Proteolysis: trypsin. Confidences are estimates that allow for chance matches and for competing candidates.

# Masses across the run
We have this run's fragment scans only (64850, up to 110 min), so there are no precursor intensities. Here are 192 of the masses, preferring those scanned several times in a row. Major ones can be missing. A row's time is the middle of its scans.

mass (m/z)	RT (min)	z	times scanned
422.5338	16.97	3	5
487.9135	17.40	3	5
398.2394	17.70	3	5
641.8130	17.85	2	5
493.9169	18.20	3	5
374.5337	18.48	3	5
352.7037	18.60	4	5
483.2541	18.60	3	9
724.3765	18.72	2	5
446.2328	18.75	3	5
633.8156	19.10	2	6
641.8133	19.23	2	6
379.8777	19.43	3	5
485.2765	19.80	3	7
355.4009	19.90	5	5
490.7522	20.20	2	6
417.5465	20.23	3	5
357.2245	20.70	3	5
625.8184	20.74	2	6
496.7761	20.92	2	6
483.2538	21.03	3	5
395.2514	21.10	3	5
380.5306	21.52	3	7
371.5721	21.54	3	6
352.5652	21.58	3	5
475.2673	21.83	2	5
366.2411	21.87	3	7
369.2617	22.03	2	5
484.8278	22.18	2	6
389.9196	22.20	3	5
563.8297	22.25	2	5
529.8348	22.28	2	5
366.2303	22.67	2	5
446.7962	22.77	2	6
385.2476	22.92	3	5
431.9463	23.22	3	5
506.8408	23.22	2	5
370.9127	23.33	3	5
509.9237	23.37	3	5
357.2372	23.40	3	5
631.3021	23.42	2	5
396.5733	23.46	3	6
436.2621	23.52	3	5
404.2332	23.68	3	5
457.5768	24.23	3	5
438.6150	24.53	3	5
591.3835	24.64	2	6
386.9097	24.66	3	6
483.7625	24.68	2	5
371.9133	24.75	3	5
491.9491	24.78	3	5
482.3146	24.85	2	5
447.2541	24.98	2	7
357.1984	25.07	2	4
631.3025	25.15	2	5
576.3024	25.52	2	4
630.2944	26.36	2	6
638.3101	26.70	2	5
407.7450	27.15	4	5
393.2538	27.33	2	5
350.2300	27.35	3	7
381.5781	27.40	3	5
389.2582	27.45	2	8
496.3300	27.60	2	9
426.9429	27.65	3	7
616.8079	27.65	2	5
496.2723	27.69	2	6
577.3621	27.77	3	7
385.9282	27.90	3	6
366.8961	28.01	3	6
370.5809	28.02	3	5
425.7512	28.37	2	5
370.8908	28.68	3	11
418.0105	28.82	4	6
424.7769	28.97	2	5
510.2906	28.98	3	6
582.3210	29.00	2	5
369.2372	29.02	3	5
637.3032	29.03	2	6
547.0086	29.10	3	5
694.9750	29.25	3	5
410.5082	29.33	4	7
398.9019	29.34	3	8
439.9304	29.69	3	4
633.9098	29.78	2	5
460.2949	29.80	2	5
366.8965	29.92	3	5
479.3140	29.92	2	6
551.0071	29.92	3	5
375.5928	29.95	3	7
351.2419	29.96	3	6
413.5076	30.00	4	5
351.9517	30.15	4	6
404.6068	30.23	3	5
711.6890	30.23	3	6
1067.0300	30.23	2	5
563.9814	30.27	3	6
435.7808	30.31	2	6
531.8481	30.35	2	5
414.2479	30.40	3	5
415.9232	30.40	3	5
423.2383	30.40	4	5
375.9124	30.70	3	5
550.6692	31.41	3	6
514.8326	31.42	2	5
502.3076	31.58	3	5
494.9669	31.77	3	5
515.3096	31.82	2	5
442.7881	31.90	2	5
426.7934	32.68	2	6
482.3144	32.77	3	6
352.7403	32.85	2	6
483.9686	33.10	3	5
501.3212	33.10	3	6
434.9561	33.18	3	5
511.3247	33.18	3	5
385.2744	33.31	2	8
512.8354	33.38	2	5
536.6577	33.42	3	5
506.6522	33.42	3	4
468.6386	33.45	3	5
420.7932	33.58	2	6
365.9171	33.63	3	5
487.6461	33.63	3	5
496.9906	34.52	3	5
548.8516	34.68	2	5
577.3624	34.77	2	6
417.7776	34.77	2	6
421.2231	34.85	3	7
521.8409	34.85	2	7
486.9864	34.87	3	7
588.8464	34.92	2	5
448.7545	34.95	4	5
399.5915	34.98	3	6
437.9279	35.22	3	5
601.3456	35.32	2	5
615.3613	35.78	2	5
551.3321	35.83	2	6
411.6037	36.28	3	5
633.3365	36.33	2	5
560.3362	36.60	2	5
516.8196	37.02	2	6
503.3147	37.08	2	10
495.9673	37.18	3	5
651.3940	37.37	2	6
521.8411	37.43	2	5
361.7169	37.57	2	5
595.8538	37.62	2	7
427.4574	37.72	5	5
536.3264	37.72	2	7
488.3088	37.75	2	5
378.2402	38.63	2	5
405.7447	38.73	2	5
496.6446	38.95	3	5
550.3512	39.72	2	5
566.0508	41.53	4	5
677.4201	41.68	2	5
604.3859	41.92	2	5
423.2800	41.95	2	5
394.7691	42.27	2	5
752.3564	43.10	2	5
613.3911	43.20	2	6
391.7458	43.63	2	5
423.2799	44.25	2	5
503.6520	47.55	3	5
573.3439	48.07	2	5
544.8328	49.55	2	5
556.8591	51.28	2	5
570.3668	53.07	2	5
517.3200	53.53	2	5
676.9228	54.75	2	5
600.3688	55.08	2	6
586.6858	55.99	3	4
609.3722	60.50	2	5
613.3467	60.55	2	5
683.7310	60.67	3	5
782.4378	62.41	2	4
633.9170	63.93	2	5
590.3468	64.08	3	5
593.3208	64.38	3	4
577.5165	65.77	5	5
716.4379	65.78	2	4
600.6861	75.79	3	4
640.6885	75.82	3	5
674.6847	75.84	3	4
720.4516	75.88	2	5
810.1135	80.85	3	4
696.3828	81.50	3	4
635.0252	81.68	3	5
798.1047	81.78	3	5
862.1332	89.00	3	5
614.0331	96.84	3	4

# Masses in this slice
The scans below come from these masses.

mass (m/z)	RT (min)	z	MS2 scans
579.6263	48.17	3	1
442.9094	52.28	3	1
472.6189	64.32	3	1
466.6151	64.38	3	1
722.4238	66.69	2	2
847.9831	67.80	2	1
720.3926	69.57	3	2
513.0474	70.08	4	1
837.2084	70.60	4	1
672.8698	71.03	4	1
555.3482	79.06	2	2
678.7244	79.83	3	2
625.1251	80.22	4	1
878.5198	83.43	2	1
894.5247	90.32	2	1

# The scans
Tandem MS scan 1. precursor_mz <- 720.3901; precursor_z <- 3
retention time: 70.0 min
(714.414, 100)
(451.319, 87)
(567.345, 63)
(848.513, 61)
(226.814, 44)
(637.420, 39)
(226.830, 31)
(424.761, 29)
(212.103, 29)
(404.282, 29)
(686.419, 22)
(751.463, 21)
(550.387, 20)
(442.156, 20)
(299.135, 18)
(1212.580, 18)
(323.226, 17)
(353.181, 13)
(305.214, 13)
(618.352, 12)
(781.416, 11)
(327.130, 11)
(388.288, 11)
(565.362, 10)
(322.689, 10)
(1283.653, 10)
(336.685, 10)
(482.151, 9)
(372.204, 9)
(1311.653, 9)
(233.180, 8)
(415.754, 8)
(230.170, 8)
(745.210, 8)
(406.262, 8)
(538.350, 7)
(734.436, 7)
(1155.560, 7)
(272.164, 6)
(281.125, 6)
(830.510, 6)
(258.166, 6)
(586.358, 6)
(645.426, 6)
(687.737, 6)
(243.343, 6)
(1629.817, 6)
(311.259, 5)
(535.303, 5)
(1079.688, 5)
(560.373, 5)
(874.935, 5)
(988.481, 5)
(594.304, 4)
Candidate sequences: {"[TMTpro]-VYFPNDN[Deamidated]GVPNSVK[TMTpro]": "high, 90%", "[TMTpro]-VYFPN[Deamidated]DNGVPNSVK[TMTpro]": "very low, 5%"}
Annotation (first sequence): internal PN at 212.103, internal PNS-H2O at 281.125, internal PNS at 299.135, whole tag at 305.214, internal PND at 327.130, b1 at 404.282, y5-H2O²⁺ at 415.754, y5²⁺ at 424.761, internal PNDN[Deamidated] at 442.156, y1 at 451.319, y2 at 550.387, b2 at 567.345, y3 at 637.420, a3 at 686.419, b3 at 714.414, y4-NH3 at 734.436, y4 at 751.463, y5-H2O at 830.510, y5 at 848.513, b7 at 1155.560, b8 at 1212.580, a9 at 1283.653, b9 at 1311.653

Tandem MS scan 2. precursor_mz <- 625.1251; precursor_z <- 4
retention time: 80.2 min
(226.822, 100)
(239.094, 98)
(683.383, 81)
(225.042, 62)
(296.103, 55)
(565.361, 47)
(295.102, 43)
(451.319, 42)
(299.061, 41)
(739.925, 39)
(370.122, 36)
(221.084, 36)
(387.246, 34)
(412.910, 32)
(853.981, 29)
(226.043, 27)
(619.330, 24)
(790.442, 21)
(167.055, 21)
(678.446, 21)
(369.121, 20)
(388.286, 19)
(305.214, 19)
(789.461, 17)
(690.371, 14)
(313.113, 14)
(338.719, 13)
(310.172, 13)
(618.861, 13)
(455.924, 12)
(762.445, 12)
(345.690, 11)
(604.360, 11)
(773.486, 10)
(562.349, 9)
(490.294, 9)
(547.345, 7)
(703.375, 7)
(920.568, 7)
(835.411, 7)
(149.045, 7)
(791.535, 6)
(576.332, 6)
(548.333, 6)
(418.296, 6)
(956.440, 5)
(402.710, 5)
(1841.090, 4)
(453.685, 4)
Candidate sequences: {"[TMTpro]-ANEANK[TMTpro]ELVELLNK[TMTpro]": "high, 85%", "[TMTpro]-ANEANK[TMTpro]ELVEILNK[TMTpro]": "very low, 15%"}
Annotation (first sequence): whole tag at 305.214, y1 at 451.319, b2 at 490.294, y2-NH3 at 548.333, y2 at 565.361, b6²⁺ at 618.861, b3 at 619.330, y3 at 678.446, b7²⁺ at 683.383, b4 at 690.371, b8²⁺ at 739.925, b9²⁺ at 789.461, y4 at 791.535, b10²⁺ at 853.981, y5 at 920.568

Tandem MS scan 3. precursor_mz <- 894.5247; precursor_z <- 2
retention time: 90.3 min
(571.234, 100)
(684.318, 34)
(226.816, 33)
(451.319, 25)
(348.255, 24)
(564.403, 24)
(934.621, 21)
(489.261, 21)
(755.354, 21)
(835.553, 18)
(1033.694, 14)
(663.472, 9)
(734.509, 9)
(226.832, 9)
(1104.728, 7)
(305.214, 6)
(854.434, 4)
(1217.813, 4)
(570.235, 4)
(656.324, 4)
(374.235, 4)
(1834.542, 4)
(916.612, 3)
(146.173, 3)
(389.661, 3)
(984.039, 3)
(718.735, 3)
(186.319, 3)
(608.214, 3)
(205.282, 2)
Candidate sequences: {"[TMTpro]-C[Trioxidation]DLAVVTAVLK[TMTpro]": "moderate, 65%", "[TMTpro]-C[Trioxidation]DLAVVTAVIK[TMTpro]": "very low, 25%"}
Annotation (first sequence): whole tag at 305.214, y1 at 451.319, y2 at 564.403, b2 at 571.234, a3 at 656.324, y3 at 663.472, b3 at 684.318, y4 at 734.509, b4 at 755.354, y5 at 835.553, y6-H2O at 916.612, y6 at 934.621, y7 at 1033.694, y8 at 1104.728, y9 at 1217.813

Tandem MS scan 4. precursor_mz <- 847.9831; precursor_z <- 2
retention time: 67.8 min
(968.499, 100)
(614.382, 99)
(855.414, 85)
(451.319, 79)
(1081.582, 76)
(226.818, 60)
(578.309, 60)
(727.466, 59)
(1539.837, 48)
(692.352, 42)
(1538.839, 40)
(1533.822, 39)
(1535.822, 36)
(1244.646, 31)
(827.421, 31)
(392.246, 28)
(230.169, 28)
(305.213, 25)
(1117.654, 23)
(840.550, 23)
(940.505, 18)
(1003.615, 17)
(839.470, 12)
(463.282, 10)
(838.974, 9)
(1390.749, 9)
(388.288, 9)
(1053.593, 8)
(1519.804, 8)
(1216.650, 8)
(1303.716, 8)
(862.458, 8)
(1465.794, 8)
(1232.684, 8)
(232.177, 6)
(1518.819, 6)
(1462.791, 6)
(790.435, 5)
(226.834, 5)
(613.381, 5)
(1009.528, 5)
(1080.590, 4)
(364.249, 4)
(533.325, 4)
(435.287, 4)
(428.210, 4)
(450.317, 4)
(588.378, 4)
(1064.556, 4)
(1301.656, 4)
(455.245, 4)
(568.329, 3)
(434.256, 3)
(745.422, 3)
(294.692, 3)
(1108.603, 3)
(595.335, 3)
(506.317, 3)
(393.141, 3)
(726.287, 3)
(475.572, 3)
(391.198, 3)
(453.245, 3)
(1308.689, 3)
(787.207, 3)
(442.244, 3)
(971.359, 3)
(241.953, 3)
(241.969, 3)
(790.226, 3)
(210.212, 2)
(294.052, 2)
Candidate sequences: {"[TMTpro]-SADNYLLYK[TMTpro]": "very high, 99%"}
Annotation: whole tag at 305.213, a1 at 364.249, internal NYL at 391.198, b1 at 392.246, internal DNY at 393.141, a2 at 435.287, y1 at 451.319, b2 at 463.282, b3 at 578.309, y2 at 614.382, b4 at 692.352, y3 at 727.466, a5 at 827.421, precursor-H2O²⁺ at 838.974, precursor-NH3²⁺ at 839.470, y4 at 840.550, b5 at 855.414, a6 at 940.505, b6 at 968.499, y5 at 1003.615, a7 at 1053.593, b7-NH3 at 1064.556, b7 at 1081.582, y6 at 1117.654, a8 at 1216.650, y7 at 1232.684, b8 at 1244.646, y8 at 1303.716

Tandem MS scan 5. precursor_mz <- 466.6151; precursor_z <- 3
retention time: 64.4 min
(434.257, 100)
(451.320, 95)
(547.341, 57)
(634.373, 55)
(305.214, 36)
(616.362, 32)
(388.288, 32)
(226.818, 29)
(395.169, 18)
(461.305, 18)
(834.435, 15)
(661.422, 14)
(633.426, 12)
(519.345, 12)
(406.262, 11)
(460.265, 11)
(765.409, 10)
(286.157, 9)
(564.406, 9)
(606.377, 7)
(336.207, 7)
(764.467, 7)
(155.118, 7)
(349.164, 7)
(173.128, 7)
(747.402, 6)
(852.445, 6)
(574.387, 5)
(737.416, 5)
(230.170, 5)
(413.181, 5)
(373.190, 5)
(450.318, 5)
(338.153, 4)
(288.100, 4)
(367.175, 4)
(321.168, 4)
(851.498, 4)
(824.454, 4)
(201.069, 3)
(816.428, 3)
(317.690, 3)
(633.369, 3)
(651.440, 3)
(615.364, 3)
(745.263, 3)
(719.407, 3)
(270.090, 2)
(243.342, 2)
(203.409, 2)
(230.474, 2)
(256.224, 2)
Candidate sequences: {"[TMTpro]-EISMS[Dehydrated]IK[TMTpro]": "high, 90%"}
Annotation: internal MS[Dehydrated] at 201.069, internal SMS[Dehydrated]-H2O at 270.090, internal SMS[Dehydrated] at 288.100, whole tag at 305.214, a1 at 406.262, b1 at 434.257, y1 at 451.320, a2 at 519.345, b2 at 547.341, y2 at 564.406, a3 at 606.377, b3-H2O at 616.362, y3 at 633.426, b3 at 634.373, a4 at 737.416, b4-H2O at 747.402, y4 at 764.467, b4 at 765.409, b5-H2O at 816.428, b5 at 834.435, y5 at 851.498

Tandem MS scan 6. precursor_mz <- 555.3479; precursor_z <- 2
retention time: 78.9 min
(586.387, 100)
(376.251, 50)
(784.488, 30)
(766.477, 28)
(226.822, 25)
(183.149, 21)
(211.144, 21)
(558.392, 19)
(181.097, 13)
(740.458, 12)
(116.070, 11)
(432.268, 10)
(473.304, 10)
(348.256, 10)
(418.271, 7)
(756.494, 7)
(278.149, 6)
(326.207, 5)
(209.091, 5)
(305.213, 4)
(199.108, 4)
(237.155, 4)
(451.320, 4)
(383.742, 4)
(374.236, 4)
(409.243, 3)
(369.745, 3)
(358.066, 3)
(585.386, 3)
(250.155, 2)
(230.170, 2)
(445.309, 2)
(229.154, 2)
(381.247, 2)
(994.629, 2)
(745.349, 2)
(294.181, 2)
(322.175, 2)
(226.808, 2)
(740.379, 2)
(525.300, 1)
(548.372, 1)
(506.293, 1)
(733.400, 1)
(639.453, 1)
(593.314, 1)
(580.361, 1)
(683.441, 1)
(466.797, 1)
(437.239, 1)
Candidate sequences: {"[TMTpro]-APLPTPLP": "very high, 99%"}
Annotation: y1 at 116.070, internal PT-H2O at 181.097, internal PT at 199.108, y2-H2O at 211.144, y2 at 229.154, whole tag at 305.213, y3 at 326.207, a1 at 348.256, b1 at 376.251, y4-H2O at 409.243, a2 at 445.309, b2 at 473.304, y5-H2O at 506.293, a3 at 558.392, b3 at 586.387, b4 at 683.441, a5 at 756.494, b5-H2O at 766.477, b5 at 784.488, b7 at 994.629

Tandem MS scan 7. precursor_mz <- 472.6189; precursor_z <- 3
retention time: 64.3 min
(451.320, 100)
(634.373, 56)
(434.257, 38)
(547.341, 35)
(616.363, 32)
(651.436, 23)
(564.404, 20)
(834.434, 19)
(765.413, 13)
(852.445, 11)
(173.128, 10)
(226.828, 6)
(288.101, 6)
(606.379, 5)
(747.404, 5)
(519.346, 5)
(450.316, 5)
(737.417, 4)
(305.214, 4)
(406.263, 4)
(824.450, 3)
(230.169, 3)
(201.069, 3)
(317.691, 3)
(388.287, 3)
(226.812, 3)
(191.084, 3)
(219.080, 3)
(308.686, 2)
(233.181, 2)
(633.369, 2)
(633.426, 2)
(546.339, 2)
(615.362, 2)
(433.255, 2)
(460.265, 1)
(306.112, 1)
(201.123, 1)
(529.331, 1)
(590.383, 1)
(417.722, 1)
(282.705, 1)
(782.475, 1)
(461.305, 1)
Compared with scan 5, the neutral mass is about 18.01 Da heavier. Recurring here: scan 5's b1, b2, b3, b4, y1 and y2. Shifted by that mass: that scan's b5 to 852.445, y3 to 651.436, y4 to 782.475.
Candidate sequences: {"[TMTpro]-EISMSIK[TMTpro]": "very high, 99%"}
Annotation: internal IS-CO at 173.128, internal SM-CO at 191.084, internal SM-H2O at 201.069, internal IS at 201.123, internal SM at 219.080, y2²⁺ at 282.705, internal SMS-H2O at 288.101, whole tag at 305.214, internal SMS at 306.112, a1 at 406.263, b1 at 434.257, y1 at 451.320, a2 at 519.346, b2-H2O at 529.331, b2 at 547.341, y2 at 564.404, a3 at 606.379, b3-H2O at 616.363, y3-H2O at 633.426, b3 at 634.373, y3 at 651.436, a4 at 737.417, b4-H2O at 747.404, b4 at 765.413, y4 at 782.475, a5 at 824.450, b5-H2O at 834.434, b5 at 852.445

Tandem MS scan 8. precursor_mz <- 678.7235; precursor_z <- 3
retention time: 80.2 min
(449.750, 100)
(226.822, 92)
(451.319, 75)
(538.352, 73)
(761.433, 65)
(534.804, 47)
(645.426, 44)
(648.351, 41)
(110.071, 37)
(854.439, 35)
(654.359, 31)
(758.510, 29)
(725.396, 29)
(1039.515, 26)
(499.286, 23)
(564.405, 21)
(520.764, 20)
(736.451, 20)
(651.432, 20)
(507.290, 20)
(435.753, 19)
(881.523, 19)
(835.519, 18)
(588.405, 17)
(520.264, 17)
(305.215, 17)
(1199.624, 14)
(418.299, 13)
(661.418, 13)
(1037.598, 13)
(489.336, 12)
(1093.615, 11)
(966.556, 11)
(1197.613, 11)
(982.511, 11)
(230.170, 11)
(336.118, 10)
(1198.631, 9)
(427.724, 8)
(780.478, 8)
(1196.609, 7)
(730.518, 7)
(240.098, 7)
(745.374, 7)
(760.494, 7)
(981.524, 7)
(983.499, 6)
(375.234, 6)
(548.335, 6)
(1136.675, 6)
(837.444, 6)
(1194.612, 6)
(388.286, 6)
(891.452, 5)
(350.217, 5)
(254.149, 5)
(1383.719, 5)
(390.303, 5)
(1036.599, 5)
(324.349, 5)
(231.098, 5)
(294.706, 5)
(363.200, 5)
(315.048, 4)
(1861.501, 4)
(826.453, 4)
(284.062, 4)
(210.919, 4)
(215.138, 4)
Candidate sequences: {"[TMTpro]-LDN[Deamidated]LHVAMVGDLK[TMTpro]": "very high, 98%"}
Annotation: immonium H at 110.071, whole tag at 305.215, internal LHV at 350.217, a1 at 390.303, b1 at 418.299, b5²⁺ at 449.750, y1 at 451.319, b6²⁺ at 499.286, b7²⁺ at 534.804, y2 at 564.405, b3 at 648.351, y3-H2O at 661.418, y4 at 736.451, b4 at 761.433, y5 at 835.519, y6 at 966.556, y7 at 1037.598, y8 at 1136.675

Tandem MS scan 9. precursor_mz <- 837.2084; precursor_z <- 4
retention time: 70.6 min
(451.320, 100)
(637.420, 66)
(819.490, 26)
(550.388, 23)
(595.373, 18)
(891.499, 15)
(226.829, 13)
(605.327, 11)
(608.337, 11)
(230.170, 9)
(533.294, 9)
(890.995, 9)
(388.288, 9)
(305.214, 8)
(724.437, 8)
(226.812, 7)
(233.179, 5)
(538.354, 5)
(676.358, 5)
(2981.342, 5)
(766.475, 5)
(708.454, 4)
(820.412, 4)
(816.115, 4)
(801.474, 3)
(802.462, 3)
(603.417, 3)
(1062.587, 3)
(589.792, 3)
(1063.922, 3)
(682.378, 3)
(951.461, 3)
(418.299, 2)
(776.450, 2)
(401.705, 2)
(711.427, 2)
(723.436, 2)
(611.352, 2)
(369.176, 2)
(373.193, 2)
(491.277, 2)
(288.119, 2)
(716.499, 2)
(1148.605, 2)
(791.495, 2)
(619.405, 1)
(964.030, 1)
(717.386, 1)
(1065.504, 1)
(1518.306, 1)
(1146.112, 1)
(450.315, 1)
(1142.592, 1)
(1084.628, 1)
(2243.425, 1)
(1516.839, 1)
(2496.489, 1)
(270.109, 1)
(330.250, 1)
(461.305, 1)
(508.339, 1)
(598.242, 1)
Candidate sequences: {"[TMTpro]-ADGQSGMNLGLK[TMTpro]PSTNDTIEIGSK[TMTpro]": "high, 90%"}
Annotation: whole tag at 305.214, y1 at 451.320, b2 at 491.277, y2 at 538.354, y3 at 595.373, internal GLK[TMTpro] at 603.417, b4 at 676.358, y10-H2O²⁺ at 682.378, y4 at 708.454, internal LGLK[TMTpro] at 716.499, y5-H2O at 819.490, b6 at 820.412, b12²⁺ at 890.995, b12²⁺+i at 891.499, b7 at 951.461, b8 at 1065.504, y15²⁺ at 1084.628

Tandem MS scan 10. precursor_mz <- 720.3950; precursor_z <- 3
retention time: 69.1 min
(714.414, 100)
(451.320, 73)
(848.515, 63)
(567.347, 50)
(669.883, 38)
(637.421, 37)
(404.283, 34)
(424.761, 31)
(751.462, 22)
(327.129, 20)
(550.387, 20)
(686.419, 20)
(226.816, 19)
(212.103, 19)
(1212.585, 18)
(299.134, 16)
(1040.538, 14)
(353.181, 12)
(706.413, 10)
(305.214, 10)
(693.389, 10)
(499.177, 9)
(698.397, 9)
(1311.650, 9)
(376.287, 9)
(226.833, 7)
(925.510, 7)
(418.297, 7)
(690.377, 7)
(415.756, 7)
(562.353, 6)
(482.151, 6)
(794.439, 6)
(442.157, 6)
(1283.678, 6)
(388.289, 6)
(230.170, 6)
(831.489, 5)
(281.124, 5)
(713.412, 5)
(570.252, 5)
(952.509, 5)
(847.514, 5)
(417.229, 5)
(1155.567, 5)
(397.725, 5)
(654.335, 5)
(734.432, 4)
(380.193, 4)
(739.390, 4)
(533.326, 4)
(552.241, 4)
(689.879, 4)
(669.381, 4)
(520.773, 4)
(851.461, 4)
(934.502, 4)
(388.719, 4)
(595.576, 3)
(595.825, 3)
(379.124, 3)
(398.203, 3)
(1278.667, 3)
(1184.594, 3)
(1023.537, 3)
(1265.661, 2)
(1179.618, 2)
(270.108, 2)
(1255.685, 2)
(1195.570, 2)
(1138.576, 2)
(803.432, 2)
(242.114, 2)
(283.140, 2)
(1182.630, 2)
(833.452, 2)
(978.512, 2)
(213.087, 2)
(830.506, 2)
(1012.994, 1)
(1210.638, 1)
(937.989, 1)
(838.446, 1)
Same precursor as scan 1. The peaks in common include scan 1's b8, b9, y1, y2, y3, y4, y5 and y5²⁺.
Candidate sequences: {"[TMTpro]-VYFPNDN[Deamidated]GVPNSVK[TMTpro]": "very high, 99%"}
Annotation: internal PN at 212.103, internal PNS-H2O at 281.124, internal PNS at 299.134, whole tag at 305.214, internal PND at 327.129, a1 at 376.287, internal VPNS at 398.203, b1 at 404.283, y5-H2O²⁺ at 415.756, y5²⁺ at 424.761, internal PNDN[Deamidated] at 442.157, y1 at 451.320, internal PNDN[Deamidated]G at 499.177, y2 at 550.387, b2 at 567.347, y3 at 637.421, a3 at 686.419, b3 at 714.414, y4-NH3 at 734.432, y4 at 751.462, y5-H2O at 830.506, y5-NH3 at 831.489, y5 at 848.515, b5 at 925.510, b6 at 1040.538, b7 at 1155.567, a8 at 1184.594, b8 at 1212.585, b9 at 1311.650

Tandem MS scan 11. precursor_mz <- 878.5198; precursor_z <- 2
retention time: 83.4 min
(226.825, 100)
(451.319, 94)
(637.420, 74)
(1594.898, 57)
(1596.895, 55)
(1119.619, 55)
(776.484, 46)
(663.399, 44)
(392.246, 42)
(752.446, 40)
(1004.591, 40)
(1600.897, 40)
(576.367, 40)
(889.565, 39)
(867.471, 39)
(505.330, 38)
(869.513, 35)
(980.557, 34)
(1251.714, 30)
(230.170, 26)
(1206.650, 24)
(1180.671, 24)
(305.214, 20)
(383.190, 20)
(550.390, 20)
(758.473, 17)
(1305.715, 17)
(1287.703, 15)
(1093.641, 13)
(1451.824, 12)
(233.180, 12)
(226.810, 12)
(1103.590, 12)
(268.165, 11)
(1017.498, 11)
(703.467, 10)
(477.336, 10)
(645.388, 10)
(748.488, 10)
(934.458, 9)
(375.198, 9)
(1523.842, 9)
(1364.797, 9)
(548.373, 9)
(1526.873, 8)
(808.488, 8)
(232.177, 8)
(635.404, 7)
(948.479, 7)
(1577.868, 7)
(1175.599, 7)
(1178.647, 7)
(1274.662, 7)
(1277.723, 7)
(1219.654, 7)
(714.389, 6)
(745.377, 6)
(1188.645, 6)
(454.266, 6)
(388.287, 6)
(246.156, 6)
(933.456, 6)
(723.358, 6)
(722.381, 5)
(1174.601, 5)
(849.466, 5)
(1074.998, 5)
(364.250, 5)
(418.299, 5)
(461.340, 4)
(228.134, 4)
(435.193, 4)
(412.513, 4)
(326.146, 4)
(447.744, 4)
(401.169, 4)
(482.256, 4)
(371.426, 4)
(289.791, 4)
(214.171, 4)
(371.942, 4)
Candidate sequences: {"[TMTpro]-SIASLIDDSVK[TMTpro]": "very high, 99%"}
Annotation: whole tag at 305.214, a1 at 364.250, b1 at 392.246, y1 at 451.319, a2 at 477.336, b2 at 505.330, a3 at 548.373, y2 at 550.390, b3 at 576.367, a4 at 635.404, y3 at 637.420, b4-H2O at 645.388, b4 at 663.399, a5 at 748.488, y4 at 752.446, b5-H2O at 758.473, b5 at 776.484, y5-H2O at 849.466, y5 at 867.471, precursor-H2O²⁺ at 869.513, b6 at 889.565, y6 at 980.557, b7 at 1004.591, y7 at 1093.641, b8 at 1119.619, y8 at 1180.671, b9-H2O at 1188.645, b9 at 1206.650, y9 at 1251.714, a10 at 1277.723, b10-H2O at 1287.703, b10 at 1305.715, y10 at 1364.797

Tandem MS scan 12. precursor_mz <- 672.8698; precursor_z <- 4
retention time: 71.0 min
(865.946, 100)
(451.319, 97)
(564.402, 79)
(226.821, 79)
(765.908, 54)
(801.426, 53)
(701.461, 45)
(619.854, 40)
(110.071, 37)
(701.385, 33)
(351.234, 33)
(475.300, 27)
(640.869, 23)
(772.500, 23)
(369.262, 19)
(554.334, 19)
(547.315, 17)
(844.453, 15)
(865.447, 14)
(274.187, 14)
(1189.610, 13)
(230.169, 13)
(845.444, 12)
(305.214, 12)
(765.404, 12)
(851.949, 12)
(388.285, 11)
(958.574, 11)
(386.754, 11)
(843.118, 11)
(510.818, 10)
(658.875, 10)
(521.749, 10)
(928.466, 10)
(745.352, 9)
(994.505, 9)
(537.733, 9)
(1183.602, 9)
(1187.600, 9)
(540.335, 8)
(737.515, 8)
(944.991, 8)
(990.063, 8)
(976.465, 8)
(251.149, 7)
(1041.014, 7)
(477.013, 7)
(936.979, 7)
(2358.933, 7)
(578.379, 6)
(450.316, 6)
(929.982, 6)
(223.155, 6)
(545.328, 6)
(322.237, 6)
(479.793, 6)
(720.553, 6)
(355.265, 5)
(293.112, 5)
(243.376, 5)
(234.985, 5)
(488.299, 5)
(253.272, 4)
Candidate sequences: {"[TMTpro]-K[TMTpro]PDASMYEAEWAHLK[TMTpro]": "very high, 99%"}
Annotation: immonium H at 110.071, internal HL-CO at 223.155, internal HL at 251.149, internal YE at 293.112, whole tag at 305.214, y3²⁺ at 351.234, b1²⁺ at 369.262, y4²⁺ at 386.754, y1 at 451.319, b3²⁺ at 475.300, y5²⁺ at 479.793, b4²⁺ at 510.818, b5-H2O²⁺ at 545.328, b5²⁺ at 554.334, y2 at 564.402, b6²⁺ at 619.854, b7²⁺ at 701.385, y3 at 701.461, b1 at 737.515, b8²⁺ at 765.908, y4 at 772.500, b9²⁺ at 801.426, b10²⁺ at 865.946, y5 at 958.574, b12²⁺ at 994.505

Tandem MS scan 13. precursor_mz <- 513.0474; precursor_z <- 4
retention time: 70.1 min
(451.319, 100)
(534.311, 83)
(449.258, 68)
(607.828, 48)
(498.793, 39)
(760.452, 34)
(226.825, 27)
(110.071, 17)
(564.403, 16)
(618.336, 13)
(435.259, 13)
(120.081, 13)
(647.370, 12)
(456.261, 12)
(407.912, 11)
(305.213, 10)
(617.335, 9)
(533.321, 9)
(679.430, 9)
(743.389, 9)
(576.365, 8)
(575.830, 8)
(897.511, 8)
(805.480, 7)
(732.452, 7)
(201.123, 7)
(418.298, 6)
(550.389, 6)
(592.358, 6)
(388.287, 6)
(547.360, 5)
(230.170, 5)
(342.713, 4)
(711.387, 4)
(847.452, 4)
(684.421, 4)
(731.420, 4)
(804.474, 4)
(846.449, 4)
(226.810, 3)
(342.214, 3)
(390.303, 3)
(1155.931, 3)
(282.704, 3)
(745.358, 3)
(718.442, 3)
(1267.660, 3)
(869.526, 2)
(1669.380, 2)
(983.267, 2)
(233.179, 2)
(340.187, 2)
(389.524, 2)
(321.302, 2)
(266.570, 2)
Compared with scan 8, the neutral mass is about 15.01 Da heavier. Recurring here: scan 8's b1, y1 and y2.
Candidate sequences: {"[TMTpro]-LDNLHVAM[Oxidation]VGDLK[TMTpro]": "very high, 99%"}
Annotation: immonium H at 110.071, y2²⁺ at 282.704, whole tag at 305.213, a1 at 390.303, b1 at 418.298, b5²⁺ at 449.258, y1 at 451.319, b6²⁺ at 498.793, b2 at 533.321, b7²⁺ at 534.311, y2 at 564.403, b8²⁺ at 607.828, b3 at 647.370, y3 at 679.430, y4-H2O at 718.442, a4 at 732.452, b11²⁺ at 743.389, b4 at 760.452, b5 at 897.511

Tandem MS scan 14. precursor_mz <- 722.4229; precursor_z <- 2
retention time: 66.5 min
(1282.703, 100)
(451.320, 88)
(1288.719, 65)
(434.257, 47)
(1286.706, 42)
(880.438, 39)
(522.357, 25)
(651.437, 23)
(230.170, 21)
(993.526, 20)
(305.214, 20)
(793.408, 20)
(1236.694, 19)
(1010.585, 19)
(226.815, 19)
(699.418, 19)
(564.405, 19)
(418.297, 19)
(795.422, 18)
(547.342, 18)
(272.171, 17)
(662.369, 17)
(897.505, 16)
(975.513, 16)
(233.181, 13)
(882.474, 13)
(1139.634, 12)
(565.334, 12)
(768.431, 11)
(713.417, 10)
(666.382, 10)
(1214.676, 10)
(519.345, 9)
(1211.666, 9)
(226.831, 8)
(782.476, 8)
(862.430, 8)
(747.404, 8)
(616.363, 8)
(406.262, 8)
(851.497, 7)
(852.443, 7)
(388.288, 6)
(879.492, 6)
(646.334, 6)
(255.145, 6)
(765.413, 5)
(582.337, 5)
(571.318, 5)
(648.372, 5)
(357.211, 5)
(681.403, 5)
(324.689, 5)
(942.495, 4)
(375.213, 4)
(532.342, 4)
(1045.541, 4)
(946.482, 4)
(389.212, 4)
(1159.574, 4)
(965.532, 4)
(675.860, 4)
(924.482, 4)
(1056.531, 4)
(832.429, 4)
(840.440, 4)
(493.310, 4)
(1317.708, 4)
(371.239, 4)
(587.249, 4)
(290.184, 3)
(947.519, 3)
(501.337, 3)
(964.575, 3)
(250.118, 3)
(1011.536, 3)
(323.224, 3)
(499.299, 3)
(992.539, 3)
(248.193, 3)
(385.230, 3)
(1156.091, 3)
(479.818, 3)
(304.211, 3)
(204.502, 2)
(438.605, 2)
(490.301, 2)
Compared with scan 7, the neutral mass is about 28.00 Da heavier. Shared peaks include that scan's b1, b2, y1, y2, y3 and y4. Moved by the same mass: that scan's b3 to 662.369, b4 to 793.408, b5 to 880.438.
Candidate sequences: {"[TMTpro]-EIS[Formyl]MSIK[TMTpro]": "high, 90%"}
Annotation: whole tag at 305.214, a1 at 406.262, b1 at 434.257, y1 at 451.320, a2 at 519.345, b2 at 547.342, y2 at 564.405, y3 at 651.437, b3 at 662.369, precursor-H2O²⁺ at 713.417, a4 at 765.413, y4 at 782.476, b4 at 793.408, a5 at 852.443, b5-H2O at 862.430, y5-H2O at 879.492, b5 at 880.438, y5 at 897.505, a6 at 965.532, b6-H2O at 975.513, b6 at 993.526, y6 at 1010.585

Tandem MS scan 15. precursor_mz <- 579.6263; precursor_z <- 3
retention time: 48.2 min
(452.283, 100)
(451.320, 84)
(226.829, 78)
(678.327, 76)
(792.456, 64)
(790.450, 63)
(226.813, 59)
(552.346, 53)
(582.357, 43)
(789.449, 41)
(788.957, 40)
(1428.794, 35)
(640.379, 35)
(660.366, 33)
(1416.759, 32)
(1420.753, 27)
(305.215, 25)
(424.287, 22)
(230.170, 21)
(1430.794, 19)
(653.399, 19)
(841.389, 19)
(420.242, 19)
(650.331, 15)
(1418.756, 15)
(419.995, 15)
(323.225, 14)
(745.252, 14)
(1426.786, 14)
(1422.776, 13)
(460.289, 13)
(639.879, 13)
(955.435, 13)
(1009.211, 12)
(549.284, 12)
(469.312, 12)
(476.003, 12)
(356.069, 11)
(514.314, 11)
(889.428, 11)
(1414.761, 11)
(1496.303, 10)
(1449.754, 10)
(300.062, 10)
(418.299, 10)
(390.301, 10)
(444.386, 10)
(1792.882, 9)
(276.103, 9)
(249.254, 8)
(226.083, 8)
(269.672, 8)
Candidate sequences: {"[TMTpro]-DEEYNEAMK[TMTpro]": "very high, 99%"}
Annotation: whole tag at 305.215, b1 at 420.242, y1 at 451.320, b2 at 549.284, y2 at 582.357, a3 at 650.331, y3 at 653.399, b3 at 678.327, b4 at 841.389, b5 at 955.435

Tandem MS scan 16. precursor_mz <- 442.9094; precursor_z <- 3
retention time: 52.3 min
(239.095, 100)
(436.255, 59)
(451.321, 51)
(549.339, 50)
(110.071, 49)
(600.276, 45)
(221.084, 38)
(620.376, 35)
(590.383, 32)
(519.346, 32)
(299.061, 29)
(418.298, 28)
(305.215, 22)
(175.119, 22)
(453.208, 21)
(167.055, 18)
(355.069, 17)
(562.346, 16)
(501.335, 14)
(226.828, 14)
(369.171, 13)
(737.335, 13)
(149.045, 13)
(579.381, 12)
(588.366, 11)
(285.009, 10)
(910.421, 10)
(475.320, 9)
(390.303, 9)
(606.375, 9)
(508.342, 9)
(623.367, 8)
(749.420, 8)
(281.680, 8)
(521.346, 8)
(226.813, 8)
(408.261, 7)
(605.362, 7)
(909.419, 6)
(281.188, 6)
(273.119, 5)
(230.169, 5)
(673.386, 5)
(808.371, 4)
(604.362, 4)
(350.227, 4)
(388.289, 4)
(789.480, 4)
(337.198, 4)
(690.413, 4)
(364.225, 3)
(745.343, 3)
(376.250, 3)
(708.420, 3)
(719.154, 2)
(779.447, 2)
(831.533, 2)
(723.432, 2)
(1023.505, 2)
Candidate sequences: {"[TMTpro]-LTAHFYDR": "very high, 99%"}
Annotation: immonium H at 110.071, y1 at 175.119, y2-NH3 at 273.119, whole tag at 305.215, b4²⁺ at 364.225, y5²⁺ at 369.171, a1 at 390.303, b1 at 418.298, y3 at 453.208, b2-H2O at 501.335, b2 at 519.346, b3 at 590.383, y4 at 600.276, y5 at 737.335, y6 at 808.371, y7 at 909.419

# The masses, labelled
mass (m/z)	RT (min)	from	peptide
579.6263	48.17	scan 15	[TMTpro]-DEEYNEAMK[TMTpro]
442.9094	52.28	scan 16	[TMTpro]-LTAHFYDR
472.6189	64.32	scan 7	[TMTpro]-EISMSIK[TMTpro]
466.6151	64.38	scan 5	[TMTpro]-EISMS[Dehydrated]IK[TMTpro]
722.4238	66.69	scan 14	[TMTpro]-EIS[Formyl]MSIK[TMTpro]
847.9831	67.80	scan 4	[TMTpro]-SADNYLLYK[TMTpro]
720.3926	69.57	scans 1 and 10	[TMTpro]-VYFPNDN[Deamidated]GVPNSVK[TMTpro]
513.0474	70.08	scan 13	[TMTpro]-LDNLHVAM[Oxidation]VGDLK[TMTpro]
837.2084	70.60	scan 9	[TMTpro]-ADGQSGMNLGLK[TMTpro]PSTNDTIEIGSK[TMTpro]
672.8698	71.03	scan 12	[TMTpro]-K[TMTpro]PDASMYEAEWAHLK[TMTpro]
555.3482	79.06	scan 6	[TMTpro]-APLPTPLP
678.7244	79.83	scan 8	[TMTpro]-LDN[Deamidated]LHVAMVGDLK[TMTpro]
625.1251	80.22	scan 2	[TMTpro]-ANEANK[TMTpro]ELVELLNK[TMTpro]
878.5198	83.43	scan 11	[TMTpro]-SIASLIDDSVK[TMTpro]
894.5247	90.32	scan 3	[TMTpro]-C[Trioxidation]DLAVVTAVLK[TMTpro] (I or L uncertain)